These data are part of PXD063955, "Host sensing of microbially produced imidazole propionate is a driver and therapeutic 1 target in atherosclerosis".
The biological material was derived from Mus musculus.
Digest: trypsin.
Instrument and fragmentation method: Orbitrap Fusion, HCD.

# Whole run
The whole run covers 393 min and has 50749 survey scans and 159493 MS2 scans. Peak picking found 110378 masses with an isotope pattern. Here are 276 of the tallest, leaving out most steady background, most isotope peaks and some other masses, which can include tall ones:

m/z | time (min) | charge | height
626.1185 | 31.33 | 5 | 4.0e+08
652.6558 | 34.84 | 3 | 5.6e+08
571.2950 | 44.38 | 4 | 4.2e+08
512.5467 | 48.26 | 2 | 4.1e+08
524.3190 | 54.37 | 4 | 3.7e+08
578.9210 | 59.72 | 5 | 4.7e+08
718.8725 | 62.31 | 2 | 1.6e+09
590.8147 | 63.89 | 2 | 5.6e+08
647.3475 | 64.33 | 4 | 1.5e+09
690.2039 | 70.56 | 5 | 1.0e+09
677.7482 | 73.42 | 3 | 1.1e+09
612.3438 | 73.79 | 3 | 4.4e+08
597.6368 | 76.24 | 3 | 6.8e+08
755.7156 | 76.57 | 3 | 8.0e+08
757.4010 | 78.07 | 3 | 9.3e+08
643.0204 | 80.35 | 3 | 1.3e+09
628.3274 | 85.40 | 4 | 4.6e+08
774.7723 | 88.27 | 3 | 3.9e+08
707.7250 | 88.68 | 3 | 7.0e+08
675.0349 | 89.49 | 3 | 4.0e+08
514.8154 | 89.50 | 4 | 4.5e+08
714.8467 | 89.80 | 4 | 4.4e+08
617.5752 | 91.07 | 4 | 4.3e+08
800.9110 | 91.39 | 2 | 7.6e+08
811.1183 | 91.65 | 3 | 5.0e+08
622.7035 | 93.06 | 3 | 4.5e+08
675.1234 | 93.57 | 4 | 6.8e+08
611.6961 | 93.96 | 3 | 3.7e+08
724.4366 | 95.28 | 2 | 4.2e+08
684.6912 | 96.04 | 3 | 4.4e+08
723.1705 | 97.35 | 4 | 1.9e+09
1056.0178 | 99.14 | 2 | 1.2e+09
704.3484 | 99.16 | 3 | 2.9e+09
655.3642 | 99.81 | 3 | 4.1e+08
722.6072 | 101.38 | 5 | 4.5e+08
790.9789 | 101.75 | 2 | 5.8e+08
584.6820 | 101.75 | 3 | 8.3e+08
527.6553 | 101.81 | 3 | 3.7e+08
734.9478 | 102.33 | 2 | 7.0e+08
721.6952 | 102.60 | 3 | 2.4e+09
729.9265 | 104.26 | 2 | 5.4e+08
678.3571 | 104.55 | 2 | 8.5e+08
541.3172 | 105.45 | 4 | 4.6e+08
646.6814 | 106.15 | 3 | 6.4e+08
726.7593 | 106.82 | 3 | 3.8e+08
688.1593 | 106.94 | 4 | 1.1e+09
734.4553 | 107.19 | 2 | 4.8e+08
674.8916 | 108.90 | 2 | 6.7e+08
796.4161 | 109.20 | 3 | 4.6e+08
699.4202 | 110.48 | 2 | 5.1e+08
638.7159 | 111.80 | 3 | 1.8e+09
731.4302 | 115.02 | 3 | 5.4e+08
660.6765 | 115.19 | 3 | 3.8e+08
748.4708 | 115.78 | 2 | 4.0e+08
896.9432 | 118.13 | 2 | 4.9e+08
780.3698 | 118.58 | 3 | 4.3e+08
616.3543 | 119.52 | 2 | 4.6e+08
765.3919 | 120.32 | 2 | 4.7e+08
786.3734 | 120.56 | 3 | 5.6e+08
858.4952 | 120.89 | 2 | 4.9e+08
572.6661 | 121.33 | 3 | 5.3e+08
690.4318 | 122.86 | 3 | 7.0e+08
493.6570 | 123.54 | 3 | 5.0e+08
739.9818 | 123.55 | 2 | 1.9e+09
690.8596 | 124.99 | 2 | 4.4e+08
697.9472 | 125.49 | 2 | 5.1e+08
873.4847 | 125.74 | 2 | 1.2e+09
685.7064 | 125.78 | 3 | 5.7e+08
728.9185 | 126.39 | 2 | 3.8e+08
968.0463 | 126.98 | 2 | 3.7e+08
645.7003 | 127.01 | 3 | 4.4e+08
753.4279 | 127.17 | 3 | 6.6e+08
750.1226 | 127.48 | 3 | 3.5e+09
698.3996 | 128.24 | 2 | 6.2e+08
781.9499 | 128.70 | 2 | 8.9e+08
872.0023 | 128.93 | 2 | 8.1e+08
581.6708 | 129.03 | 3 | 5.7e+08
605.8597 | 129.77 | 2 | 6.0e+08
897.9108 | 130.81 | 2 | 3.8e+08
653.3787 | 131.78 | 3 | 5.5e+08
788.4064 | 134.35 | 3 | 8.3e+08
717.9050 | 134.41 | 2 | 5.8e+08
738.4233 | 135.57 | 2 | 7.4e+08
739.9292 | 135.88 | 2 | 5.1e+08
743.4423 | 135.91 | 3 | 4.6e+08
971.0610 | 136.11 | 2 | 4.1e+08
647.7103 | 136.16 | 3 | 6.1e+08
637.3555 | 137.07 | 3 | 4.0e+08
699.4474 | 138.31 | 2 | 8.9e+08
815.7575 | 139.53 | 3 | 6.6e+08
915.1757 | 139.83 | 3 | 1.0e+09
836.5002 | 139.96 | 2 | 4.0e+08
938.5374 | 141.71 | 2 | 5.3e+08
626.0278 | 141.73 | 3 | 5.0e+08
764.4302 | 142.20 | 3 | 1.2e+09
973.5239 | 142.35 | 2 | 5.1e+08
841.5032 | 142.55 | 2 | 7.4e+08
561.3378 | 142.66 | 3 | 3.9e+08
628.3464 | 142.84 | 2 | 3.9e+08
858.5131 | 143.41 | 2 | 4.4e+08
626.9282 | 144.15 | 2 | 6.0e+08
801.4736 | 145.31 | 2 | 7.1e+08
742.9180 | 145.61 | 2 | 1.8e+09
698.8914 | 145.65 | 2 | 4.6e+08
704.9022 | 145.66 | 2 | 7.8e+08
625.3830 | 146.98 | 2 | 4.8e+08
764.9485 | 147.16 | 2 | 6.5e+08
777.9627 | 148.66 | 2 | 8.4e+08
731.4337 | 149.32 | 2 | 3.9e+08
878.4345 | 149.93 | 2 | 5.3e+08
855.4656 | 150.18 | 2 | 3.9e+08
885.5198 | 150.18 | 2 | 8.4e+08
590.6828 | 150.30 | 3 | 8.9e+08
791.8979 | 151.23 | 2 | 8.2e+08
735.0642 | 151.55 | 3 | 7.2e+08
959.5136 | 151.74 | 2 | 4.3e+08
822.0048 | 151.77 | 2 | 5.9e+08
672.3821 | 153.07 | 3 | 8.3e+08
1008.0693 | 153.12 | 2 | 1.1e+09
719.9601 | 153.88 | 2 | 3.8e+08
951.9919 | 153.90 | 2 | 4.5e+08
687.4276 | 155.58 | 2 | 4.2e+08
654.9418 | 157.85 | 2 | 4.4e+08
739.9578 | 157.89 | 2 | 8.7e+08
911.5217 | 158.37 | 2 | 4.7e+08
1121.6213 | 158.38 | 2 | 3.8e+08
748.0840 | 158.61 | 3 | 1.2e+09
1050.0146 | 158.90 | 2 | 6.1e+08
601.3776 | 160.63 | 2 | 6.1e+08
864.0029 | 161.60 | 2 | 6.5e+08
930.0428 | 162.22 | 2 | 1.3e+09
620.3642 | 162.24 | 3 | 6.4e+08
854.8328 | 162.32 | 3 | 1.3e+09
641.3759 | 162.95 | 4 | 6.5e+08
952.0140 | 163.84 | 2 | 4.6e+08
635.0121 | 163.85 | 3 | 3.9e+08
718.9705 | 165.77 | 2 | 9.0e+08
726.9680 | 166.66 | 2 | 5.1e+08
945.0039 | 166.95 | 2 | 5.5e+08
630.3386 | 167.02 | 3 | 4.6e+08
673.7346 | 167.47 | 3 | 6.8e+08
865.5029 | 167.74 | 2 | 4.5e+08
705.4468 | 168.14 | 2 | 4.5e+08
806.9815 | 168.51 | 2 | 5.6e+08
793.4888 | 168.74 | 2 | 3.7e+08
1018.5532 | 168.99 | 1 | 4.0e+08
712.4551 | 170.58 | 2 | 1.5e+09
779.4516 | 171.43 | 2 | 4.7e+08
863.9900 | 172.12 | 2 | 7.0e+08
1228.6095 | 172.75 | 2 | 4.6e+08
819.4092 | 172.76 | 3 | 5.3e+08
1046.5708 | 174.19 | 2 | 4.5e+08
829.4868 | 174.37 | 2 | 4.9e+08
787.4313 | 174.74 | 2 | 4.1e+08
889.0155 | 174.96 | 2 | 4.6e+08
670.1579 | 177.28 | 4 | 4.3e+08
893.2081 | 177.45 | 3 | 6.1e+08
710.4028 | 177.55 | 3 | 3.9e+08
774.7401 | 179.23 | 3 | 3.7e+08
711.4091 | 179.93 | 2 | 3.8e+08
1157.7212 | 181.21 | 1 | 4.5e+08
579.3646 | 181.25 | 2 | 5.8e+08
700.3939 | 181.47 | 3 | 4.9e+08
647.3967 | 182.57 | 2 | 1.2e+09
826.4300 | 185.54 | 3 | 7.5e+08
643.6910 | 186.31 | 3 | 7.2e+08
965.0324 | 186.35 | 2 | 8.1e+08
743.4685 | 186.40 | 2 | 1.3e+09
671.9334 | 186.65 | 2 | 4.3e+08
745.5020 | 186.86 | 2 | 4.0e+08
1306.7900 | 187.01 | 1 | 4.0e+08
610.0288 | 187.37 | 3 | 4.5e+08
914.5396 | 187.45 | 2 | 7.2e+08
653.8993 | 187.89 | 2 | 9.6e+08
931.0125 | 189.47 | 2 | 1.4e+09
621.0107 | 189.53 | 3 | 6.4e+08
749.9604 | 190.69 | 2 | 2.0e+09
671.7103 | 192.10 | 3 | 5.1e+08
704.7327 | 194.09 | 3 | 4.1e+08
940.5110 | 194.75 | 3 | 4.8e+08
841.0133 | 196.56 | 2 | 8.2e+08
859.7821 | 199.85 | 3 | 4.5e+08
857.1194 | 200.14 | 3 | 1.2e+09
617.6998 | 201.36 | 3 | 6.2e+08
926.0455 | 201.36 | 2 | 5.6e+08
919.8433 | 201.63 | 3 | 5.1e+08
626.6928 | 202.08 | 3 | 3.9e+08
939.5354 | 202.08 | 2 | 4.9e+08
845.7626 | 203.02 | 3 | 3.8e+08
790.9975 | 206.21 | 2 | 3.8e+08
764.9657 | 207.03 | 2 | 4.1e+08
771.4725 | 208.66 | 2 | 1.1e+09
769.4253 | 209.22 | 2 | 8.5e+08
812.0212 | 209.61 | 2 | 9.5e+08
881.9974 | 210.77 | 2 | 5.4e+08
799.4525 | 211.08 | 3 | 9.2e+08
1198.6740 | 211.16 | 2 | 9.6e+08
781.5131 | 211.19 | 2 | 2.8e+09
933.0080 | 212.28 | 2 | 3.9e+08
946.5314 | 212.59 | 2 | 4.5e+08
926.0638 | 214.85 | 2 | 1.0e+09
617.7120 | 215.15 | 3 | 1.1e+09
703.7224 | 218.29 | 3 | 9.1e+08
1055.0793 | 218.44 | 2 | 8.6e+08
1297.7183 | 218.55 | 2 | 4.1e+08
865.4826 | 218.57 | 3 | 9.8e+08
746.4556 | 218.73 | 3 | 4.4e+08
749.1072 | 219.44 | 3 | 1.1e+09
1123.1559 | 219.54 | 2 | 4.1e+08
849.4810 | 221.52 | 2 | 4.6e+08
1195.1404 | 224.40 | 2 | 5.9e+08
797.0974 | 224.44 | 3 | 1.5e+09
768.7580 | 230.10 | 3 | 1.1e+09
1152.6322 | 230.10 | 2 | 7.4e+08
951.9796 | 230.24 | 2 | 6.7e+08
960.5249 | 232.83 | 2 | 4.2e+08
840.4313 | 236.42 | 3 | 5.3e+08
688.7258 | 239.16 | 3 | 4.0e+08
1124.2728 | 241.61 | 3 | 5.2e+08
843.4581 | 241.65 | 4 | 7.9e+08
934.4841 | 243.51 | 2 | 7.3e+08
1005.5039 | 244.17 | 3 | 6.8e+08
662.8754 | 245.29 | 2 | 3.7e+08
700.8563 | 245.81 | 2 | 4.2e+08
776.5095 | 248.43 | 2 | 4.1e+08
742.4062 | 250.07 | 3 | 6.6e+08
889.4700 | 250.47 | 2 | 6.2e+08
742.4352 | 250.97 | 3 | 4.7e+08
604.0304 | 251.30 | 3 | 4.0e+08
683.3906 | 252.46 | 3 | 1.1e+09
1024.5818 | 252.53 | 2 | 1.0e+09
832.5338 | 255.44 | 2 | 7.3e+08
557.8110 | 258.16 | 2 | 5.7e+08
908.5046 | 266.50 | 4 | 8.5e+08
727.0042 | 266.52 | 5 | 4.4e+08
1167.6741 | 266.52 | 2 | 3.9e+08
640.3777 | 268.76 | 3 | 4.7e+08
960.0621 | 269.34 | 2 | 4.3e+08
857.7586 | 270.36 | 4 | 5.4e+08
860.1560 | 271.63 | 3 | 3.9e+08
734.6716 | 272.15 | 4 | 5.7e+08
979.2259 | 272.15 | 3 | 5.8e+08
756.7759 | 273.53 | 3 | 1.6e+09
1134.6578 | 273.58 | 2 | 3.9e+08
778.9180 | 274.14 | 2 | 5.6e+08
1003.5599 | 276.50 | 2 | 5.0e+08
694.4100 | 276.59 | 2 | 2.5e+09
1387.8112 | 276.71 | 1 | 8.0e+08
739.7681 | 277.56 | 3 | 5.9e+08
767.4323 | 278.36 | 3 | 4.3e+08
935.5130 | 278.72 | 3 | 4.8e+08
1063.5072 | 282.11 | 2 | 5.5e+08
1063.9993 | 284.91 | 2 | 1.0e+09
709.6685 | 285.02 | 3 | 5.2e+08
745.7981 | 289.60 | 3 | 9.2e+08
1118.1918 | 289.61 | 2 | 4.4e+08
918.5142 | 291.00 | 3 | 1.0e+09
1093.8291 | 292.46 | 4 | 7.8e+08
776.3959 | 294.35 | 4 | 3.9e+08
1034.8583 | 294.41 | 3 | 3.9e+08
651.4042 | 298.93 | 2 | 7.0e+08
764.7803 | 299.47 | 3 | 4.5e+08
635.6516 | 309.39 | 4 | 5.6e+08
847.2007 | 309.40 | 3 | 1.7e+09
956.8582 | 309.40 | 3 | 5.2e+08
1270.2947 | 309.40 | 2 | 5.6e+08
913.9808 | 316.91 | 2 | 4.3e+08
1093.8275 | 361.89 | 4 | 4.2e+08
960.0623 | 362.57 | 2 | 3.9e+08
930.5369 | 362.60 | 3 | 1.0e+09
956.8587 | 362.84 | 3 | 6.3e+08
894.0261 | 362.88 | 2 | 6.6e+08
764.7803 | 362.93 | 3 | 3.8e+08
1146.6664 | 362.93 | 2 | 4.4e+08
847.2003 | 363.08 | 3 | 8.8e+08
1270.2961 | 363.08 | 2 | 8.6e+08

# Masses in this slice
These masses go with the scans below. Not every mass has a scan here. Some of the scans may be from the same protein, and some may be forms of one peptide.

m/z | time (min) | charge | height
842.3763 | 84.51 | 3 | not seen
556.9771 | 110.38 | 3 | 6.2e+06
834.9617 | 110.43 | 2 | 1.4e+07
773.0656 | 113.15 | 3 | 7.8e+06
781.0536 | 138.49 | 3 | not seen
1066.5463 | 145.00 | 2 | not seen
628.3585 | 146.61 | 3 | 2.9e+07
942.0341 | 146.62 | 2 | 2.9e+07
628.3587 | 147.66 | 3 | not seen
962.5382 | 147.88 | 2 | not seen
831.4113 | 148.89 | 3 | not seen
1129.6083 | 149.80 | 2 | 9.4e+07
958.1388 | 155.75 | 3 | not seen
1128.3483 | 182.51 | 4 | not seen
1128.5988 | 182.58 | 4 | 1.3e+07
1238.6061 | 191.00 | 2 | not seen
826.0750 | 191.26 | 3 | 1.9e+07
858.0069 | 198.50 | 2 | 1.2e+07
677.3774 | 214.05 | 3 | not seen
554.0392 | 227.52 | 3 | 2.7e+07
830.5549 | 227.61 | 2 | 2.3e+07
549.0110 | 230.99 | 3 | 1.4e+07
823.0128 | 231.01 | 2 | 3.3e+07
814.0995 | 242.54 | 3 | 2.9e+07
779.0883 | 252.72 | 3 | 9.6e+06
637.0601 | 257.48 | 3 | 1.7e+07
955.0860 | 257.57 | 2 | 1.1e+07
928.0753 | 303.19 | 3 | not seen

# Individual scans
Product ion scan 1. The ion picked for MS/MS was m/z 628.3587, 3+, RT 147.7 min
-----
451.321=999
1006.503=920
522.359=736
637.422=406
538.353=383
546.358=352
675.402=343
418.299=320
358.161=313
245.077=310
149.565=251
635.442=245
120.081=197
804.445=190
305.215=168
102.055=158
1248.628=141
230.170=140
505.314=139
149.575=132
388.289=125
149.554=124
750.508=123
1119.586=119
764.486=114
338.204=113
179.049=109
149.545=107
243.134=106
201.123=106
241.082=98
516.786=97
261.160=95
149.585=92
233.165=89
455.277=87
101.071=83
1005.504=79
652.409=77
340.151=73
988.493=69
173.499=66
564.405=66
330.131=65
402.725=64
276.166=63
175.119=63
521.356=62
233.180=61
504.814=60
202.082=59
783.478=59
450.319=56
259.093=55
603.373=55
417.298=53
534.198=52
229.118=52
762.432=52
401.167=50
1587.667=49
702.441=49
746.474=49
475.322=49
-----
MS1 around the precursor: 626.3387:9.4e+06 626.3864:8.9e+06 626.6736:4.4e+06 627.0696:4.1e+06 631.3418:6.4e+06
Shortlist:
* (tmtpro)-LQEESDLELAK(tmtpro) (99%)
Peak annotations:
m/z 101.071: Q immonium
m/z 102.055: E immonium
m/z 201.123: int DL-28
m/z 229.118: int DL
m/z 241.082: int EE-18
m/z 243.134: int LE
m/z 259.093: int EE
m/z 305.215: intact tag
m/z 340.151: int DLE-18
m/z 358.161: int DLE
m/z 418.299: b1
m/z 451.321: y1
m/z 522.359: y2
m/z 546.358: b2
m/z 635.442: y3
m/z 675.402: b3
m/z 746.474: y4-18
m/z 764.486: y4
m/z 804.445: b4
m/z 988.493: b6-18
m/z 1006.503: b6
m/z 1119.586: b7
m/z 1248.628: b8

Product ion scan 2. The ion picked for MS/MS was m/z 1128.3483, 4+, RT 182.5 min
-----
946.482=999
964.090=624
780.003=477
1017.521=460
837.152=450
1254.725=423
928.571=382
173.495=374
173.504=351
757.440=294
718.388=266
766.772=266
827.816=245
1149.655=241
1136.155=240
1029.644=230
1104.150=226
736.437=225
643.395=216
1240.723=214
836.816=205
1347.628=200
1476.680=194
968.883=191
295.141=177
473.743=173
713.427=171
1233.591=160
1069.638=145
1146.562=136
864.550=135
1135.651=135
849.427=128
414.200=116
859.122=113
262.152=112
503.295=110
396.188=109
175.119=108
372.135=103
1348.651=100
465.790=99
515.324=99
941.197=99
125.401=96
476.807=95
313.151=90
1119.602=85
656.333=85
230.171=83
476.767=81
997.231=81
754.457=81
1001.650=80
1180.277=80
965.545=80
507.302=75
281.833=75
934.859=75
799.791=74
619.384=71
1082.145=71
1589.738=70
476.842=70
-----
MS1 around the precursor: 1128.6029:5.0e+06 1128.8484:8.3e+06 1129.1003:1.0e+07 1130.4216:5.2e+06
Shortlist:
* (tmtpro)-RVEIQVPK(tmtpro)PAEAPNC(cam)PLPSQTLENSEAPMSQLQSR (99%)
Peak annotations:
m/z 175.119: y1
m/z 262.152: y2
m/z 295.141: int PSQ-18
m/z 313.151: int PSQ
m/z 372.135: int PNC(cam)
m/z 414.200: int PSQT
m/z 465.790: b5(2+)
m/z 473.743: y8(2+)
m/z 503.295: y4
m/z 515.324: b6(2+)
m/z 619.384: b11(3+)
m/z 713.427: b14(3+)
m/z 718.388: y6
m/z 766.772: b15(3+)
m/z 780.003: b8(2+)
m/z 836.816: b17(3+)
m/z 837.152: b17(3+) 13C
m/z 849.427: y7
m/z 928.571: b11(2+)
m/z 946.482: y8
m/z 964.090: b12(2+)
m/z 1001.650: a6
m/z 1017.521: y9
m/z 1029.644: b6
m/z 1069.638: b14(2+)
m/z 1146.562: y10
m/z 1149.655: b15(2+)
m/z 1233.591: y11
m/z 1254.725: b17(2+)
m/z 1347.628: y12
m/z 1476.680: y13

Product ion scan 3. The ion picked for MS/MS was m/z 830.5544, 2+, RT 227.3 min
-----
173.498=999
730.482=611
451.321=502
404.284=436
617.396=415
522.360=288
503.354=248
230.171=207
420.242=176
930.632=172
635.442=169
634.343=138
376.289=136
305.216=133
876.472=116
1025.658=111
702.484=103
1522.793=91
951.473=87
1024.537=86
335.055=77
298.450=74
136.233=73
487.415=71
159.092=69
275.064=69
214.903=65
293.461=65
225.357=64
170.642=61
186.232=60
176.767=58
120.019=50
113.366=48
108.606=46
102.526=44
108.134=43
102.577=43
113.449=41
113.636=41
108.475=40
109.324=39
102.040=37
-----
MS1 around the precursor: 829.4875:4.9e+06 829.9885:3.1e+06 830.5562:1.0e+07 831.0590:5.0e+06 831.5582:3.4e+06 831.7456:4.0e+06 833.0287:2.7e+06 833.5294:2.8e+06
Shortlist:
* (tmtpro)-VVNIVPVIAK(tmtpro) (99%)
Peak annotations:
m/z 305.216: intact tag
m/z 376.289: a1
m/z 404.284: b1
m/z 451.321: y1
m/z 503.354: b2
m/z 522.360: y2
m/z 617.396: b3
m/z 635.442: y3
m/z 702.484: a4
m/z 730.482: b4
m/z 930.632: y6

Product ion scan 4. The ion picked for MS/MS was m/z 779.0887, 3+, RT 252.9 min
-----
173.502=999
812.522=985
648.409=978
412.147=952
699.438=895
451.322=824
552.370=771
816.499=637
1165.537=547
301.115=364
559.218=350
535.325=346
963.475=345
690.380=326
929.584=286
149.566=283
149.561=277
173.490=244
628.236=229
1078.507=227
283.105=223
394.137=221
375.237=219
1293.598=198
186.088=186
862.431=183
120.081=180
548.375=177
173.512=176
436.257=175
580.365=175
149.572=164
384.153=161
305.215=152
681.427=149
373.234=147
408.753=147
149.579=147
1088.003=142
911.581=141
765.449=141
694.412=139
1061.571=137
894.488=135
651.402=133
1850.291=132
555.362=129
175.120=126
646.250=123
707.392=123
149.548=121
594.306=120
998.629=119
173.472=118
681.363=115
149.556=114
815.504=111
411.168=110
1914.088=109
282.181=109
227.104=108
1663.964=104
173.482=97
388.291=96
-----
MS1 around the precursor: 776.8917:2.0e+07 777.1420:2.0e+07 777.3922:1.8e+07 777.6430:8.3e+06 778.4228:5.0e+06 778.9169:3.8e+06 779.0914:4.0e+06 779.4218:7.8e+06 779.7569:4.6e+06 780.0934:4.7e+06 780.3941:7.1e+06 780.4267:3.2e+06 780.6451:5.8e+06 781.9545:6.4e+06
Shortlist:
* (tmtpro)-MVIPALIQSDTGDSVEVTR (99%)
Peak annotations:
m/z 175.120: y1
m/z 282.181: int IPA
m/z 305.215: intact tag
m/z 375.237: y3
m/z 436.257: b1
m/z 535.325: b2
m/z 648.409: b3
m/z 690.380: y6
m/z 816.499: b5
m/z 862.431: y8
m/z 911.581: b6-18
m/z 929.584: b6
m/z 963.475: y9
m/z 1078.507: y10
m/z 1165.537: y11
m/z 1293.598: y12

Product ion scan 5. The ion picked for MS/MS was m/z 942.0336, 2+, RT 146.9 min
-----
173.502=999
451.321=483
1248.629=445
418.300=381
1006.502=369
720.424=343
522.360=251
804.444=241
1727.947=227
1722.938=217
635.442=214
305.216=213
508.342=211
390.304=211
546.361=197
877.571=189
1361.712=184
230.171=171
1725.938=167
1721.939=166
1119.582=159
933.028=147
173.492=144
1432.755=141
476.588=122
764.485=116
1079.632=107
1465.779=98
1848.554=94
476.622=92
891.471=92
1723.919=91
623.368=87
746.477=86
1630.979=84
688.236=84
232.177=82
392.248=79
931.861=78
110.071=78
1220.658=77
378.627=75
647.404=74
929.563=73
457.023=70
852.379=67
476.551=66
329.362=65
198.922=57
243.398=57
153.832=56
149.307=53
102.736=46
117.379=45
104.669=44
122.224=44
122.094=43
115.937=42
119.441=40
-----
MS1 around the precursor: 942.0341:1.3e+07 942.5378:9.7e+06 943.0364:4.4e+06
Same neutral mass as scan 1, at another charge. The peaks in common include scan 1's b4, b6, b7, b8, y1, y2, y3 and y4.
Shortlist:
* (tmtpro)-LQEESDLELAK(tmtpro) (99%)
Peak annotations:
m/z 305.216: intact tag
m/z 390.304: a1
m/z 418.300: b1
m/z 451.321: y1
m/z 522.360: y2
m/z 546.361: b2
m/z 635.442: y3
m/z 647.404: a3
m/z 746.477: y4-18
m/z 764.485: y4
m/z 804.444: b4
m/z 877.571: y5
m/z 891.471: b5
m/z 933.028: p-18(2+)
m/z 1006.502: b6
m/z 1079.632: y7
m/z 1119.582: b7
m/z 1248.629: b8
m/z 1361.712: b9
m/z 1432.755: b10
m/z 1465.779: y10

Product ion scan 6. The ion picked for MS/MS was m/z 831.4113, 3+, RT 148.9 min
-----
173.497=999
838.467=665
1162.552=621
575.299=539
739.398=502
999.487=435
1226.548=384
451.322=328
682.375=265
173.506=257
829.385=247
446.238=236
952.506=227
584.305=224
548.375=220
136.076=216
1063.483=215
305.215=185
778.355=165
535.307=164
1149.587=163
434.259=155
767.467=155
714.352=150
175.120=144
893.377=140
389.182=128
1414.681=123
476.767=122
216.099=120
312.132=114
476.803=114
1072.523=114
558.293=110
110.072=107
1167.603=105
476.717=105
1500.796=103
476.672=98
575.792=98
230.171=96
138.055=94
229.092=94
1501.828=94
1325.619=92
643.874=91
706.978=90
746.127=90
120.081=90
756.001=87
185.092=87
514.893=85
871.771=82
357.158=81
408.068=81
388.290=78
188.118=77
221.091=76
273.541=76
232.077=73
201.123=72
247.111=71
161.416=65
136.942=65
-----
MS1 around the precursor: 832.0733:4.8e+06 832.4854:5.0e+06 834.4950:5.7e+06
Shortlist:
* (tmtpro)-ETFGVNNTVYGIDAM(ox)NPSSR (90%)
Peak annotations:
m/z 120.081: F immonium
m/z 136.076: Y immonium
m/z 175.120: y1
m/z 305.215: intact tag
m/z 434.259: b1
m/z 446.238: y4
m/z 535.307: b2
m/z 682.375: b3
m/z 714.352: y7-64
m/z 739.398: b4
m/z 778.355: y7
m/z 829.385: y8-64
m/z 838.467: b5
m/z 893.377: y8
m/z 952.506: b6
m/z 999.487: y10-64
m/z 1063.483: y10
m/z 1149.587: b8-18
m/z 1162.552: y11-64
m/z 1167.603: b8
m/z 1226.548: y11
m/z 1325.619: y12

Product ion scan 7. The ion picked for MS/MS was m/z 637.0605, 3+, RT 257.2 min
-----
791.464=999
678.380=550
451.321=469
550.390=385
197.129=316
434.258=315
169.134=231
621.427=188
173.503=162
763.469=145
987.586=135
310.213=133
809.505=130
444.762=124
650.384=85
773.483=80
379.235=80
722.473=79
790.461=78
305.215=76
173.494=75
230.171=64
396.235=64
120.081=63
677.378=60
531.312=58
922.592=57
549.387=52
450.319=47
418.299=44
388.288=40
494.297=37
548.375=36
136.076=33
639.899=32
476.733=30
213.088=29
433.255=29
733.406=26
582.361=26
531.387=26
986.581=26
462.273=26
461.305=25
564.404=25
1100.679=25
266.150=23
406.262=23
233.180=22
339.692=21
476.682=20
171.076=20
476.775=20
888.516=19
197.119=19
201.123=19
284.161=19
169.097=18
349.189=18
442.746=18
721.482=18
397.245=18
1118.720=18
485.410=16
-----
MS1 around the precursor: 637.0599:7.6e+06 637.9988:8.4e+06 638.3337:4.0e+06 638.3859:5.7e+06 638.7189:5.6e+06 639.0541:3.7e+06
Shortlist:
* (tmtpro)-EPFIPVLSTAVK(tmtpro) (99%)
Peak annotations:
m/z 120.081: F immonium
m/z 169.134: int PV-28
m/z 197.129: int PV
m/z 201.123: int LS
m/z 305.215: intact tag
m/z 310.213: int IPV
m/z 397.245: int PVLS
m/z 406.262: a1
m/z 434.258: b1
m/z 451.321: y1
m/z 531.312: b2
m/z 550.390: y2
m/z 621.427: y3
m/z 650.384: a3
m/z 678.380: b3
m/z 722.473: y4
m/z 763.469: a4
m/z 791.464: b4
m/z 809.505: y5
m/z 888.516: b5
m/z 922.592: y6
m/z 987.586: b6
m/z 1100.679: b7
m/z 1118.720: y8

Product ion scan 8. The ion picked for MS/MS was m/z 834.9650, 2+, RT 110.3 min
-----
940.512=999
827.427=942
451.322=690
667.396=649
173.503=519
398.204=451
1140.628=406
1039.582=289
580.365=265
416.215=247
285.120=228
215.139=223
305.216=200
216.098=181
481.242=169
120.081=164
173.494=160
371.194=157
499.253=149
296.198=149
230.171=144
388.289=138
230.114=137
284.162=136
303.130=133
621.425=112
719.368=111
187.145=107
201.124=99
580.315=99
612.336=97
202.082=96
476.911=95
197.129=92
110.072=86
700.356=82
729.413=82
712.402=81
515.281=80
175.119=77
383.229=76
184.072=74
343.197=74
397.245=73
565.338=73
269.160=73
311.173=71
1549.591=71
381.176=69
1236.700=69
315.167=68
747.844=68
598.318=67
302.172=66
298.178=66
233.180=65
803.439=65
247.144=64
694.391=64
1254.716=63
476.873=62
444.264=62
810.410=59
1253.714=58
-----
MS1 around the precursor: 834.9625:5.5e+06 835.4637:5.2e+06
Shortlist:
* ITNSLTVLC(cam)SEK(tmtpro) (99%)
Peak annotations:
m/z 184.072: int NS-18
m/z 187.145: a2
m/z 197.129: b2-18
m/z 201.124: int SL
m/z 202.082: int NS
m/z 215.139: b2
m/z 216.098: int TN
m/z 284.162: int SLT-18
m/z 285.120: int TNS-18
m/z 302.172: int SLT
m/z 303.130: int TNS
m/z 305.216: intact tag
m/z 311.173: b3-18
m/z 315.167: int NSL
m/z 398.204: b4-18
m/z 416.215: b4
m/z 451.322: y1
m/z 580.365: y2
m/z 612.336: b6-18
m/z 667.396: y3
m/z 729.413: b7
m/z 827.427: y4
m/z 940.512: y5
m/z 1039.582: y6
m/z 1140.628: y7
m/z 1253.714: y8
m/z 1254.716: y8 13C

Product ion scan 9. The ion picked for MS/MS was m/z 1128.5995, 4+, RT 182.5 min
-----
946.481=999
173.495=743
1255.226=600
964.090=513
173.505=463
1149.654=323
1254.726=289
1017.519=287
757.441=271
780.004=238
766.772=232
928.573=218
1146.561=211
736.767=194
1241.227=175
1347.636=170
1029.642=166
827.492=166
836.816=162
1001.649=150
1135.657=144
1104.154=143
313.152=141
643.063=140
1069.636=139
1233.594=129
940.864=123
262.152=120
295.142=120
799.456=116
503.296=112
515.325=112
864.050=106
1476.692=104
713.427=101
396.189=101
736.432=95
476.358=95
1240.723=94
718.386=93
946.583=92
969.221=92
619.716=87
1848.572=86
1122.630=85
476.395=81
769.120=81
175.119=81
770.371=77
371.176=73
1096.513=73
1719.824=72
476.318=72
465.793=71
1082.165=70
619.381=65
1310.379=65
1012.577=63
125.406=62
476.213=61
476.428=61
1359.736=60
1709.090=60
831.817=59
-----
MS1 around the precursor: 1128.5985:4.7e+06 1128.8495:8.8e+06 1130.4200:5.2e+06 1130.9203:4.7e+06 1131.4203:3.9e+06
Shortlist:
* (tmtpro)-RVEIQVPK(tmtpro)PAEAPNC(cam)PLPSQTLENSEAPMSQLQSR via the M+1 peak (98%)
Peak annotations:
m/z 175.119: y1
m/z 262.152: y2
m/z 295.142: int PSQ-18
m/z 313.152: int PSQ
m/z 371.176: int C(cam)PL
m/z 465.793: b5(2+)
m/z 503.296: y4
m/z 515.325: b6(2+)
m/z 619.381: b11(3+)
m/z 619.716: b11(3+) 13C
m/z 643.063: b12(3+)
m/z 713.427: b14(3+)
m/z 718.386: y6
m/z 766.772: b15(3+)
m/z 780.004: b8(2+)
m/z 836.816: b17(3+)
m/z 864.050: b10(2+)
m/z 928.573: b11(2+)
m/z 940.864: b20(3+)
m/z 946.481: y8
m/z 964.090: b12(2+)
m/z 1001.649: a6
m/z 1017.519: y9
m/z 1029.642: b6
m/z 1069.636: b14(2+)
m/z 1146.561: y10
m/z 1149.654: b15(2+)
m/z 1233.594: y11
m/z 1254.726: b17(2+)
m/z 1255.226: b17(2+) 13C
m/z 1347.636: y12
m/z 1476.692: y13
m/z 1709.090: b10-18

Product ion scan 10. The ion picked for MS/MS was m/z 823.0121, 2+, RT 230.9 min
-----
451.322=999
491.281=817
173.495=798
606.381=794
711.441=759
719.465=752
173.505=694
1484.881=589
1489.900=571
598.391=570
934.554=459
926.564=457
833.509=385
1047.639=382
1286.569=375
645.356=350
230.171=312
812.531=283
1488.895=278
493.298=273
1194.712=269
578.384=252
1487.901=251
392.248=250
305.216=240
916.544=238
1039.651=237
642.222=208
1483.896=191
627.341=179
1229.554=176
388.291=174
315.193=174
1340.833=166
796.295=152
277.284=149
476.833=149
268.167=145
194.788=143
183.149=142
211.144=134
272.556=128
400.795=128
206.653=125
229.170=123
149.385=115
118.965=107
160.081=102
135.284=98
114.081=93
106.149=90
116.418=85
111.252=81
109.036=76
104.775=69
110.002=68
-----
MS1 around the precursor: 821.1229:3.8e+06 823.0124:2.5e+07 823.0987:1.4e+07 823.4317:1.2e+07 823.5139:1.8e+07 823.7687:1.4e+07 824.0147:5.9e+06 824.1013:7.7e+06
Shortlist:
* (tmtpro)-STLINTLFK(tmtpro) (99%)
Peak annotations:
m/z 305.216: intact tag
m/z 392.248: b1
m/z 451.322: y1
m/z 493.298: b2
m/z 578.384: a3
m/z 598.391: y2
m/z 606.381: b3
m/z 719.465: b4
m/z 812.531: y4
m/z 833.509: b5
m/z 916.544: b6-18
m/z 926.564: y5
m/z 934.554: b6
m/z 1039.651: y6
m/z 1047.639: b7
m/z 1194.712: b8
Likely co-fragmented peptide: (tmtpro)-GEPGPPDC(cam)DGPLFLPYK(tmtpro), 3+, precursor 823.10. Ions: b2 491.281, b4 645.356, y3 711.441, b9 1229.554, b10 1286.569

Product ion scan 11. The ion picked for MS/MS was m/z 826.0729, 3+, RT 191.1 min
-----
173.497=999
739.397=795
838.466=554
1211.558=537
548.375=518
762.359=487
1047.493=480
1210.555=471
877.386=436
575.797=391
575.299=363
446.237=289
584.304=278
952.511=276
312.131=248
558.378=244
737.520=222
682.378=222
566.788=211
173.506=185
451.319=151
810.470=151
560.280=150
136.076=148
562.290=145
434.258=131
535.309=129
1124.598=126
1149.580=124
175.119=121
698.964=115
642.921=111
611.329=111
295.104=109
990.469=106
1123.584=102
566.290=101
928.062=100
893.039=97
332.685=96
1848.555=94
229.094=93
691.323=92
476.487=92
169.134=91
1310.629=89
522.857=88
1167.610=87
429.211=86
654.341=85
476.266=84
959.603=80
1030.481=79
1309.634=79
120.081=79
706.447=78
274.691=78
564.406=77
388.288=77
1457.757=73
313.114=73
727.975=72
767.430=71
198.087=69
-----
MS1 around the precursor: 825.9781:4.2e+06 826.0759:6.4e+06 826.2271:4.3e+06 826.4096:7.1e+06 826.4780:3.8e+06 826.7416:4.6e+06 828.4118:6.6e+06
Compared with scan 6, this peptide measures about 16.02 Da lighter. The peaks in common include scan 6's b2, b3, b4, b5, b6, b8, y1 and y4. Shifted by that mass: scan 6's y11 to 1210.555.
Shortlist:
* (tmtpro)-ETFGVNNTVYGIDAMNPSSR (99%)
Peak annotations:
m/z 120.081: F immonium
m/z 136.076: Y immonium
m/z 175.119: y1
m/z 229.094: int NN
m/z 429.211: y4-17
m/z 434.258: b1
m/z 446.237: y4
m/z 535.309: b2
m/z 560.280: y5
m/z 682.378: b3
m/z 691.323: y6
m/z 739.397: b4
m/z 762.359: y7
m/z 810.470: a5
m/z 838.466: b5
m/z 877.386: y8
m/z 952.511: b6
m/z 990.469: y9
m/z 1047.493: y10
m/z 1149.580: b8-18
m/z 1167.610: b8
m/z 1210.555: y11
m/z 1211.558: y11 13C
m/z 1309.634: y12
m/z 1310.629: y12 13C

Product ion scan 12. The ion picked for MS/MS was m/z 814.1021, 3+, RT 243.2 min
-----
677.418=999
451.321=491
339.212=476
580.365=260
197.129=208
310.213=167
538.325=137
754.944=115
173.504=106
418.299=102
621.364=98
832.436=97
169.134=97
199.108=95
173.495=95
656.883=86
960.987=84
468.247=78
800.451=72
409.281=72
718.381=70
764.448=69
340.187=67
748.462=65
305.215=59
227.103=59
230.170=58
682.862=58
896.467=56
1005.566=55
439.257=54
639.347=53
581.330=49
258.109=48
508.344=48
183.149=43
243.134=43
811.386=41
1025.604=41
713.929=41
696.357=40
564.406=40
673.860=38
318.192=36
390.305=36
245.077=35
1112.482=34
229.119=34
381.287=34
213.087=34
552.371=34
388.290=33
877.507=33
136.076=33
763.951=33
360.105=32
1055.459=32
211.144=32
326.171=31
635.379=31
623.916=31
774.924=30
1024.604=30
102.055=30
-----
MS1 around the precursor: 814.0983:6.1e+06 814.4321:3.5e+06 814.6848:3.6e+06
Shortlist: unknown

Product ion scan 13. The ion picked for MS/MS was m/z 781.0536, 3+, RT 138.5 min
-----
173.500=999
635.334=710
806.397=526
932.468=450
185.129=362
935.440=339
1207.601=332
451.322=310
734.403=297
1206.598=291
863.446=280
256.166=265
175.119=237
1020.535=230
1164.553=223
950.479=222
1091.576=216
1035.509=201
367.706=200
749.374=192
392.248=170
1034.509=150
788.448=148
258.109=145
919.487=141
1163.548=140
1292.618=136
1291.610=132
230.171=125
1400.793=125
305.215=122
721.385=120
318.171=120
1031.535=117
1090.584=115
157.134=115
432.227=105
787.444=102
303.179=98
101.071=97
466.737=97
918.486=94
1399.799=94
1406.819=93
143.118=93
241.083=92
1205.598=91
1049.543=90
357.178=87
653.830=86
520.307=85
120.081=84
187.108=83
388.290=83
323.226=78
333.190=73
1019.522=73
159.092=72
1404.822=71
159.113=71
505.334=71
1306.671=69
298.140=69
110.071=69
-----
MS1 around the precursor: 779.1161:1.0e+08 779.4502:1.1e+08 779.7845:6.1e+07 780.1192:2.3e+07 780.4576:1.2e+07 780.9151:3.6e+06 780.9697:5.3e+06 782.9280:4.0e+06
Shortlist:
* (tmtpro)-SQDVESVQEVEGPYWQR via the M+1 peak (99%)
Peak annotations:
m/z 101.071: Q immonium
m/z 159.092: W immonium
m/z 175.119: y1
m/z 303.179: y2
m/z 305.215: intact tag
m/z 357.178: int VQE
m/z 392.248: b1
m/z 520.307: b2
m/z 635.334: b3
m/z 734.403: b4
m/z 749.374: y5
m/z 806.397: y6
m/z 863.446: b5
m/z 932.468: b6-18
m/z 935.440: y7
m/z 950.479: b6
m/z 1031.535: b7-18
m/z 1034.509: y8
m/z 1035.509: y8 13C
m/z 1049.543: b7
m/z 1163.548: y9
m/z 1164.553: y9 13C
m/z 1291.610: y10
m/z 1292.618: y10 13C

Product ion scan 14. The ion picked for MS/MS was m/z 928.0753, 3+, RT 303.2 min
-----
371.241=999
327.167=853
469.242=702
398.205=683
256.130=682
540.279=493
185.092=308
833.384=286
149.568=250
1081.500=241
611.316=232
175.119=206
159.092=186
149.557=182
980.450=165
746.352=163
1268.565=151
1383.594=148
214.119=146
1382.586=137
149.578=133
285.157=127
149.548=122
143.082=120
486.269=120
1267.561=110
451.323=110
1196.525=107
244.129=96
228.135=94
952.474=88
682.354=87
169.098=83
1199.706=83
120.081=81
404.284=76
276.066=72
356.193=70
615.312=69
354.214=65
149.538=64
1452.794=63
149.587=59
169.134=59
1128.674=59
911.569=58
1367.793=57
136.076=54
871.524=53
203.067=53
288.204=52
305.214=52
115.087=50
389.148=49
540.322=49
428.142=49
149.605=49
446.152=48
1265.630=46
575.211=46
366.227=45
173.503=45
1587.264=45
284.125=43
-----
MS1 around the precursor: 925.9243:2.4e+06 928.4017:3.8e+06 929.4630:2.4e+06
Shortlist:
* (ac)-AAAAAAAAAAGDSDSWDADTFSMEDPVR (90%)
Peak annotations:
m/z 115.087: int AA-28
m/z 120.081: F immonium
m/z 143.082: int AA
m/z 159.092: W immonium
m/z 175.119: y1
m/z 185.092: b2
m/z 203.067: int DS
m/z 214.119: int AAA
m/z 228.135: a3
m/z 256.130: b3
m/z 285.157: int AAAA
m/z 327.167: b4
m/z 354.214: y3-17
m/z 371.241: y3
m/z 389.148: int DSW
m/z 398.205: b5
m/z 469.242: b6
m/z 486.269: y4
m/z 540.279: b7
m/z 611.316: b8
m/z 615.312: y5
m/z 682.354: b9
m/z 746.352: y6
m/z 833.384: y7
m/z 980.450: y8
m/z 1081.500: y9
m/z 1196.525: y10
m/z 1267.561: y11
m/z 1268.565: y11 13C
m/z 1382.586: y12
m/z 1383.594: y12 13C

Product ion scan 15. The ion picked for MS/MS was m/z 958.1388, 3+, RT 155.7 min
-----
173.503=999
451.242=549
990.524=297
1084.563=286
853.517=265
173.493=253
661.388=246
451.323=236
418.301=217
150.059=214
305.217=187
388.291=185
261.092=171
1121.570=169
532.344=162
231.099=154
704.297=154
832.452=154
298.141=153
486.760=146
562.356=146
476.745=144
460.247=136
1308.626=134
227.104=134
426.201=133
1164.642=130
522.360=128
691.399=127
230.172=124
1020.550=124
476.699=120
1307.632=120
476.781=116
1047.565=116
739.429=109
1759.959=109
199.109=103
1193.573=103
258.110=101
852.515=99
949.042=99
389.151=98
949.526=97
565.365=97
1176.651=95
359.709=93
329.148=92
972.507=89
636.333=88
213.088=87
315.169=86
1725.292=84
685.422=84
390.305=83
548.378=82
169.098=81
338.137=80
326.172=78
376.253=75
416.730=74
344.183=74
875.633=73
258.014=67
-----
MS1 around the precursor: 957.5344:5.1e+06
Shortlist:
* (tmtpro)-LNEGNSAMAN(deam)GIEK(tmtpro)EPEAQEM via the M+1 peak (90%)
Peak annotations:
m/z 150.059: y1
m/z 261.092: y2-18
m/z 298.141: int PEA
m/z 305.217: intact tag
m/z 329.148: int EAQ
m/z 389.151: y3-18
m/z 390.305: a1
m/z 418.301: b1
m/z 426.201: int PEAQ
m/z 532.344: b2
m/z 661.388: b3
m/z 691.399: int EK(tmtpro)E
m/z 704.297: y6
m/z 832.452: b5
m/z 972.507: b7-18
m/z 990.524: b7
m/z 1084.563: b15(2+)
m/z 1121.570: b8
m/z 1307.632: b10
m/z 1308.626: b10 13C

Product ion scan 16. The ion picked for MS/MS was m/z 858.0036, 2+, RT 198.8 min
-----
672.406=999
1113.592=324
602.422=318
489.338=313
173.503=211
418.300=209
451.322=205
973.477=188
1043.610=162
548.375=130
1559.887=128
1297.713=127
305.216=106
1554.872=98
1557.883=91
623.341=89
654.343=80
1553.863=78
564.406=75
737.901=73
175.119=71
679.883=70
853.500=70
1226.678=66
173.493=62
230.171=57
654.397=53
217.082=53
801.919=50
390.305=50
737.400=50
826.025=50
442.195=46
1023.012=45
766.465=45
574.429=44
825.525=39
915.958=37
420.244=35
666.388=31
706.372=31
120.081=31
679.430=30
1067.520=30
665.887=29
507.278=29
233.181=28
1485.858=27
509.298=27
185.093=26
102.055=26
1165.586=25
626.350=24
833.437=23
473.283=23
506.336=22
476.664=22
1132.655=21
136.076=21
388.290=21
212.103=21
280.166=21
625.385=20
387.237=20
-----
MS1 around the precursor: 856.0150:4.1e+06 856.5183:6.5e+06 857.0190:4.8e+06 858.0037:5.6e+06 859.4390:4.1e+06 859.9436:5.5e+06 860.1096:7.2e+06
Shortlist:
* (tmtpro)-LALPQTDPSLLSR (90%)
Peak annotations:
m/z 175.119: y1
m/z 185.093: int PS
m/z 217.082: int TD
m/z 305.216: intact tag
m/z 390.305: a1
m/z 418.300: b1
m/z 442.195: int PQTD
m/z 489.338: b2
m/z 574.429: a3
m/z 602.422: b3
m/z 654.397: y6-18
m/z 672.406: y6
m/z 1043.610: b7
m/z 1113.592: y10
m/z 1226.678: y11
m/z 1297.713: y12

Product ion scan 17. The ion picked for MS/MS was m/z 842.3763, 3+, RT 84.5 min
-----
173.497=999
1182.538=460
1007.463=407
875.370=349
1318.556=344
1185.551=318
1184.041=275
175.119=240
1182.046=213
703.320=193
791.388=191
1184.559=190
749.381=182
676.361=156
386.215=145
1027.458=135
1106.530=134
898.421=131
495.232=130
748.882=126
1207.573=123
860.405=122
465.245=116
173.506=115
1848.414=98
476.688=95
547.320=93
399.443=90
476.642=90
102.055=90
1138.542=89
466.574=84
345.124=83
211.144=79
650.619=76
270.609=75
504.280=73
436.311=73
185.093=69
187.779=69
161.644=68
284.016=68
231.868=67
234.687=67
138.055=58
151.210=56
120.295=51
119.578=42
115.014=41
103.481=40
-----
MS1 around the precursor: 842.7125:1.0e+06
Shortlist:
* (tmtpro)-NQEDSEVTPSC(cam)VGDMADNPR (99%)
Peak annotations:
m/z 102.055: E immonium
m/z 175.119: y1
m/z 345.124: int PSC(cam)
m/z 386.215: y3
m/z 547.320: b2
m/z 676.361: b3
m/z 703.320: y6
m/z 791.388: b4
m/z 860.405: b5-18
m/z 875.370: y8
m/z 1007.463: b6
m/z 1106.530: b7
m/z 1207.573: b8
m/z 1318.556: y12

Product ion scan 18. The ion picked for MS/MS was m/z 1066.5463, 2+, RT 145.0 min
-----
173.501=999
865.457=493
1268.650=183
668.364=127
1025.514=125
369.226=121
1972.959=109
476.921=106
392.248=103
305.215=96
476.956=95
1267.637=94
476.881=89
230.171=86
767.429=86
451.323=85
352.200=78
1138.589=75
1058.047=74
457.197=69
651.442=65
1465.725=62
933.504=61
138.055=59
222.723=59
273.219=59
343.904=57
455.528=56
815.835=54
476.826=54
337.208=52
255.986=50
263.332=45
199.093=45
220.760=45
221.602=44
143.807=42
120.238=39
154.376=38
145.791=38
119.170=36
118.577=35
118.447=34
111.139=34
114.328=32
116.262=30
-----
Shortlist:
* (tmtpro)-SFEVEEIEPPNSTPPR (90%)
Peak annotations:
m/z 305.215: intact tag
m/z 352.200: y3-17
m/z 369.226: y3
m/z 392.248: b1
m/z 668.364: b3
m/z 767.429: b4
m/z 865.457: y8
m/z 1025.514: b6
m/z 1138.589: b7
m/z 1267.637: b8

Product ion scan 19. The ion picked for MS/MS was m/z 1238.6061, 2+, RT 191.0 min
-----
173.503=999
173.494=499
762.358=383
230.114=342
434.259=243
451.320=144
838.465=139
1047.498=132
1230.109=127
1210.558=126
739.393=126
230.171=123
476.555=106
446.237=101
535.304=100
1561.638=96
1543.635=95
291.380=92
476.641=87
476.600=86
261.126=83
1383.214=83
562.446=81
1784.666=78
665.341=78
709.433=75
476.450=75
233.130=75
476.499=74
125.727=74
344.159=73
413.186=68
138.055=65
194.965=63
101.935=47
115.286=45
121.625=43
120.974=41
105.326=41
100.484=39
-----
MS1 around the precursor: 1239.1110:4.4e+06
The same neutral mass as scan 11, in a different charge state and at about the same time. Recurring here: scan 11's b1, b2, b4, b5, y4, y7, y10 and y11.
Shortlist:
* (tmtpro)-ETFGVNNTVYGIDAMNPSSR (90%)
Peak annotations:
m/z 434.259: b1
m/z 446.237: y4
m/z 535.304: b2
m/z 739.393: b4
m/z 762.358: y7
m/z 838.465: b5
m/z 1047.498: y10
m/z 1210.558: y11
m/z 1230.109: p-17(2+)

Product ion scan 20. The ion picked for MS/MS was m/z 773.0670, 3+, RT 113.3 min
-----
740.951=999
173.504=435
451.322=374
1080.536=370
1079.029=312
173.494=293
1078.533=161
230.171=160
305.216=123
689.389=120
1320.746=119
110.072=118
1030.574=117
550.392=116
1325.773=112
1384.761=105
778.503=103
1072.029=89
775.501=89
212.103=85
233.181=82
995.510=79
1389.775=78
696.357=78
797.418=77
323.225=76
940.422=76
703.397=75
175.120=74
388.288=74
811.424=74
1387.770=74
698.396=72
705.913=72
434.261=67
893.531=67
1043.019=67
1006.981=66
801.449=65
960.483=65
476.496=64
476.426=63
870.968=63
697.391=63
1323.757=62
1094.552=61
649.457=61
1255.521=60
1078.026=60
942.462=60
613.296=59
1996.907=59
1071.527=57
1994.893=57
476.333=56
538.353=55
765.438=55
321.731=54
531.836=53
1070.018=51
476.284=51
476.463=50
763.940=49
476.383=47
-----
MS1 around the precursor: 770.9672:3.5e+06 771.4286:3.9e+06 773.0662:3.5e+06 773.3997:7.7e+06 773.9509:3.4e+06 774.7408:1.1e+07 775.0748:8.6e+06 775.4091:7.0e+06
Shortlist:
* (tmtpro)-EFDEDAEDRLVNEK(tmtpro) (90%)
Peak annotations:
m/z 305.216: intact tag
m/z 434.261: b1
m/z 451.322: y1
m/z 531.836: y6(2+)
m/z 689.389: y9(2+)
m/z 696.357: b3
m/z 811.424: y11(2+)
m/z 940.422: b5
m/z 942.462: y13(2+)
m/z 1255.521: b8

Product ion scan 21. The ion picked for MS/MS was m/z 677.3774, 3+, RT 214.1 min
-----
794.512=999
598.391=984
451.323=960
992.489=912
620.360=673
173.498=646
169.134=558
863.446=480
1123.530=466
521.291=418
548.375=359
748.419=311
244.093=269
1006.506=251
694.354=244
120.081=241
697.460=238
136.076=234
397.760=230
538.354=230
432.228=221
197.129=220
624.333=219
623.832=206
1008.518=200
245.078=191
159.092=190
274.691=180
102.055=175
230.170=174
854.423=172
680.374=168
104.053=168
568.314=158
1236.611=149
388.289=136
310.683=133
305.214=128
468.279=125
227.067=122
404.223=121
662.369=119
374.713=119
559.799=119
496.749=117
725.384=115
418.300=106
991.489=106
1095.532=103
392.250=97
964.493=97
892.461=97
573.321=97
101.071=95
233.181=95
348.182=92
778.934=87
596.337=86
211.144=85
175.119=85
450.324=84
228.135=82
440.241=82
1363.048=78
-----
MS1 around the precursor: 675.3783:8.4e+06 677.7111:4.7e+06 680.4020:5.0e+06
Shortlist:
* (tmtpro)-SEVQDEMLPVFK(tmtpro) (99%)
Peak annotations:
m/z 101.071: Q immonium
m/z 102.055: E immonium
m/z 104.053: M immonium
m/z 120.081: F immonium
m/z 169.134: int PV-28
m/z 197.129: int PV
m/z 211.144: int LP
m/z 227.067: int DE-18
m/z 228.135: int VQ
m/z 244.093: int QD
m/z 245.078: int DE
m/z 305.214: intact tag
m/z 392.250: b1
m/z 397.760: y4(2+)
m/z 451.323: y1
m/z 521.291: b2
m/z 598.391: y2
m/z 620.360: b3
m/z 697.460: y3
m/z 748.419: b4
m/z 794.512: y4
m/z 863.446: b5
m/z 964.493: a6
m/z 992.489: b6
m/z 1095.532: a7
m/z 1123.530: b7
m/z 1236.611: b8

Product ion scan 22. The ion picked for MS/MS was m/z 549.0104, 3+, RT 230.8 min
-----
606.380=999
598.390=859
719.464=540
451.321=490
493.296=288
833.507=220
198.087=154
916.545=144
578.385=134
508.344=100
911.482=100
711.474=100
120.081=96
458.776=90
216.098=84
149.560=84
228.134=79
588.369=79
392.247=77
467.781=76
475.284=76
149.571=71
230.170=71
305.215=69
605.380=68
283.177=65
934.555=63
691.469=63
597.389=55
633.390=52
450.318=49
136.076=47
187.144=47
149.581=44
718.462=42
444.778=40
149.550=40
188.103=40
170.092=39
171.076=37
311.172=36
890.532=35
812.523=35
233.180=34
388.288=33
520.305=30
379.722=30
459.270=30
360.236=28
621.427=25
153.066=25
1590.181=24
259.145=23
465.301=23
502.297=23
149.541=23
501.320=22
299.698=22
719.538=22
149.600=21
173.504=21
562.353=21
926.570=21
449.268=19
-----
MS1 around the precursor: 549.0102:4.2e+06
Same neutral mass as scan 10, at another charge and at about the same time. Shared peaks include scan 10's b3, b4, b5, b6, y1, y2, y4 and y5.
Shortlist:
* (tmtpro)-STLINTLFK(tmtpro) (99%)
Peak annotations:
m/z 120.081: F immonium
m/z 188.103: int NT-28
m/z 198.087: int NT-18
m/z 216.098: int NT
m/z 228.134: int IN
m/z 299.698: y2(2+)
m/z 305.215: intact tag
m/z 392.247: b1
m/z 451.321: y1
m/z 465.301: a2
m/z 475.284: b2-18
m/z 493.296: b2
m/z 578.385: a3
m/z 588.369: b3-18
m/z 598.390: y2
m/z 606.380: b3
m/z 691.469: a4
m/z 711.474: y3
m/z 719.464: b4
m/z 812.523: y4
m/z 833.507: b5
m/z 916.545: b6-18
m/z 926.570: y5
m/z 934.555: b6

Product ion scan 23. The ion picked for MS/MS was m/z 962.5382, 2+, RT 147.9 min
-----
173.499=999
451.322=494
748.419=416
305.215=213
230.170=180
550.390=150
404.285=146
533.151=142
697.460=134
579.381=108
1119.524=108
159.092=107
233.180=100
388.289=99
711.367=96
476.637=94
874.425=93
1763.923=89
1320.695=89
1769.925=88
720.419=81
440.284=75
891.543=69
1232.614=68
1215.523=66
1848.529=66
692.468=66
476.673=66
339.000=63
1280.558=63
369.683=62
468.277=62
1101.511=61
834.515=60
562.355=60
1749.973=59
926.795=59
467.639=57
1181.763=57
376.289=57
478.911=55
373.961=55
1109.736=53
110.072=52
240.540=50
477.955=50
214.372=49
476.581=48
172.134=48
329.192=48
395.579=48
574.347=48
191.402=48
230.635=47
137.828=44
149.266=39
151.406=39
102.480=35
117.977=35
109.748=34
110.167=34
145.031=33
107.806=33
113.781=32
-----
Shortlist:
* (tmtpro)-YNEYSASLLQK(tmtpro) (99%)
Peak annotations:
m/z 305.215: intact tag
m/z 440.284: a1
m/z 451.322: y1
m/z 468.277: b1
m/z 562.355: y2-17
m/z 579.381: y2
m/z 692.468: y3
m/z 711.367: b3
m/z 874.425: b4
m/z 1101.511: b7-18
m/z 1119.524: b7
m/z 1232.614: b8
Likely co-fragmented peptide: (tmtpro)-VGTGEPC(cam)C(cam)DWVGDEGAGHFVK(tmtpro), 3+, precursor 962.47. Ions: y2 550.390, y3 697.460, b5 748.419, y4 834.515, y5 891.543, b9 1280.558, y10 1320.695

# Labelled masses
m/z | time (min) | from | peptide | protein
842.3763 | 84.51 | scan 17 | (tmtpro)-NQEDSEVTPSC(cam)VGDMADNPR | Septin9
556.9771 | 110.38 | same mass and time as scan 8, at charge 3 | ITNSLTVLC(cam)SEK(tmtpro) | Eif3j1 (or a close relative)
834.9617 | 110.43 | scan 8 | ITNSLTVLC(cam)SEK(tmtpro) | Eif3j1 (or a close relative)
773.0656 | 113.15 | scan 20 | (tmtpro)-EFDEDAEDRLVNEK(tmtpro) | Septin9
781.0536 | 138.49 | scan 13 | (tmtpro)-SQDVESVQEVEGPYWQR via the M+1 peak | Heatr1
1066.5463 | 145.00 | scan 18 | (tmtpro)-SFEVEEIEPPNSTPPR | Septin9
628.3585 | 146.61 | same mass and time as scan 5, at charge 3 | (tmtpro)-LQEESDLELAK(tmtpro) | Eif3j1 (or a close relative)
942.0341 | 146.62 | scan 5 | (tmtpro)-LQEESDLELAK(tmtpro) | Eif3j1 (or a close relative)
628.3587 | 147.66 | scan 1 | (tmtpro)-LQEESDLELAK(tmtpro) | Eif3j1 (or a close relative)
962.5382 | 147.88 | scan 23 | (tmtpro)-YNEYSASLLQK(tmtpro) | Heatr1
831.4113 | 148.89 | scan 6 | (tmtpro)-ETFGVNNTVYGIDAM(ox)NPSSR | Eif3j1 (or a close relative)
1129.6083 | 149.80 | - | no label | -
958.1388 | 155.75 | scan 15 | (tmtpro)-LNEGNSAMAN(deam)GIEK(tmtpro)EPEAQEM via the M+1 peak | Septin9
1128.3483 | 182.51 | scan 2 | (tmtpro)-RVEIQVPK(tmtpro)PAEAPNC(cam)PLPSQTLENSEAPMSQLQSR | Septin9
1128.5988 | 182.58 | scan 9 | (tmtpro)-RVEIQVPK(tmtpro)PAEAPNC(cam)PLPSQTLENSEAPMSQLQSR via the M+1 peak | Septin9
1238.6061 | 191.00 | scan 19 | (tmtpro)-ETFGVNNTVYGIDAMNPSSR | Eif3j1 (or a close relative)
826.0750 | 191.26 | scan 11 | (tmtpro)-ETFGVNNTVYGIDAMNPSSR | Eif3j1 (or a close relative)
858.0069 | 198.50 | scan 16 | (tmtpro)-LALPQTDPSLLSR | Heatr1
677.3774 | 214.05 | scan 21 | (tmtpro)-SEVQDEMLPVFK(tmtpro) | Heatr1
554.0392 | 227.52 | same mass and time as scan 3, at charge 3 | (tmtpro)-VVNIVPVIAK(tmtpro) | Septin9
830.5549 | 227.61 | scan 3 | (tmtpro)-VVNIVPVIAK(tmtpro) | Septin9
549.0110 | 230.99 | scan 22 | (tmtpro)-STLINTLFK(tmtpro) | Septin9
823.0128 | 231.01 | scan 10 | (tmtpro)-STLINTLFK(tmtpro) | Septin9
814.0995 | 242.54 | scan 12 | no label | -
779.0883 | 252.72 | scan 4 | (tmtpro)-MVIPALIQSDTGDSVEVTR | Heatr1
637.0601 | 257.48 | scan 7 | (tmtpro)-EPFIPVLSTAVK(tmtpro) | Heatr1
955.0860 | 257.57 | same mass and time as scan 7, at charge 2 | (tmtpro)-EPFIPVLSTAVK(tmtpro) | Heatr1
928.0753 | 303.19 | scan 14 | (ac)-AAAAAAAAAAGDSDSWDADTFSMEDPVR | Eif3j1 (or a close relative)

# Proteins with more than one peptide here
- Scans 1, 5, 6, 8, 11, 14 and 19: 4 peptides of Eukaryotic translation initiation factor 3 subunit J-A (Eif3j1, Q3UGC7). These scans cover residues 2-29, 126-156 and 202-213 of its 261 residues. Each could also come from a close relative.
- Scans 2, 3, 9, 10, 15, 17, 18, 20 and 22: 7 peptides of Septin-9 (Septin9, Q80UG5). These scans cover residues 30-45, 188-222, 236-255, 310-318, 434-443, 475-488 and 563-583 of its 583 residues.
- Scans 4, 7, 13, 16, 21 and 23: 6 peptides of HEAT repeat-containing protein 1 (Heatr1, G3X9B1). These scans cover residues 11-23, 1067-1077, 1190-1206, 1352-1370, 1489-1500 and 1686-1697 of its 2143 residues.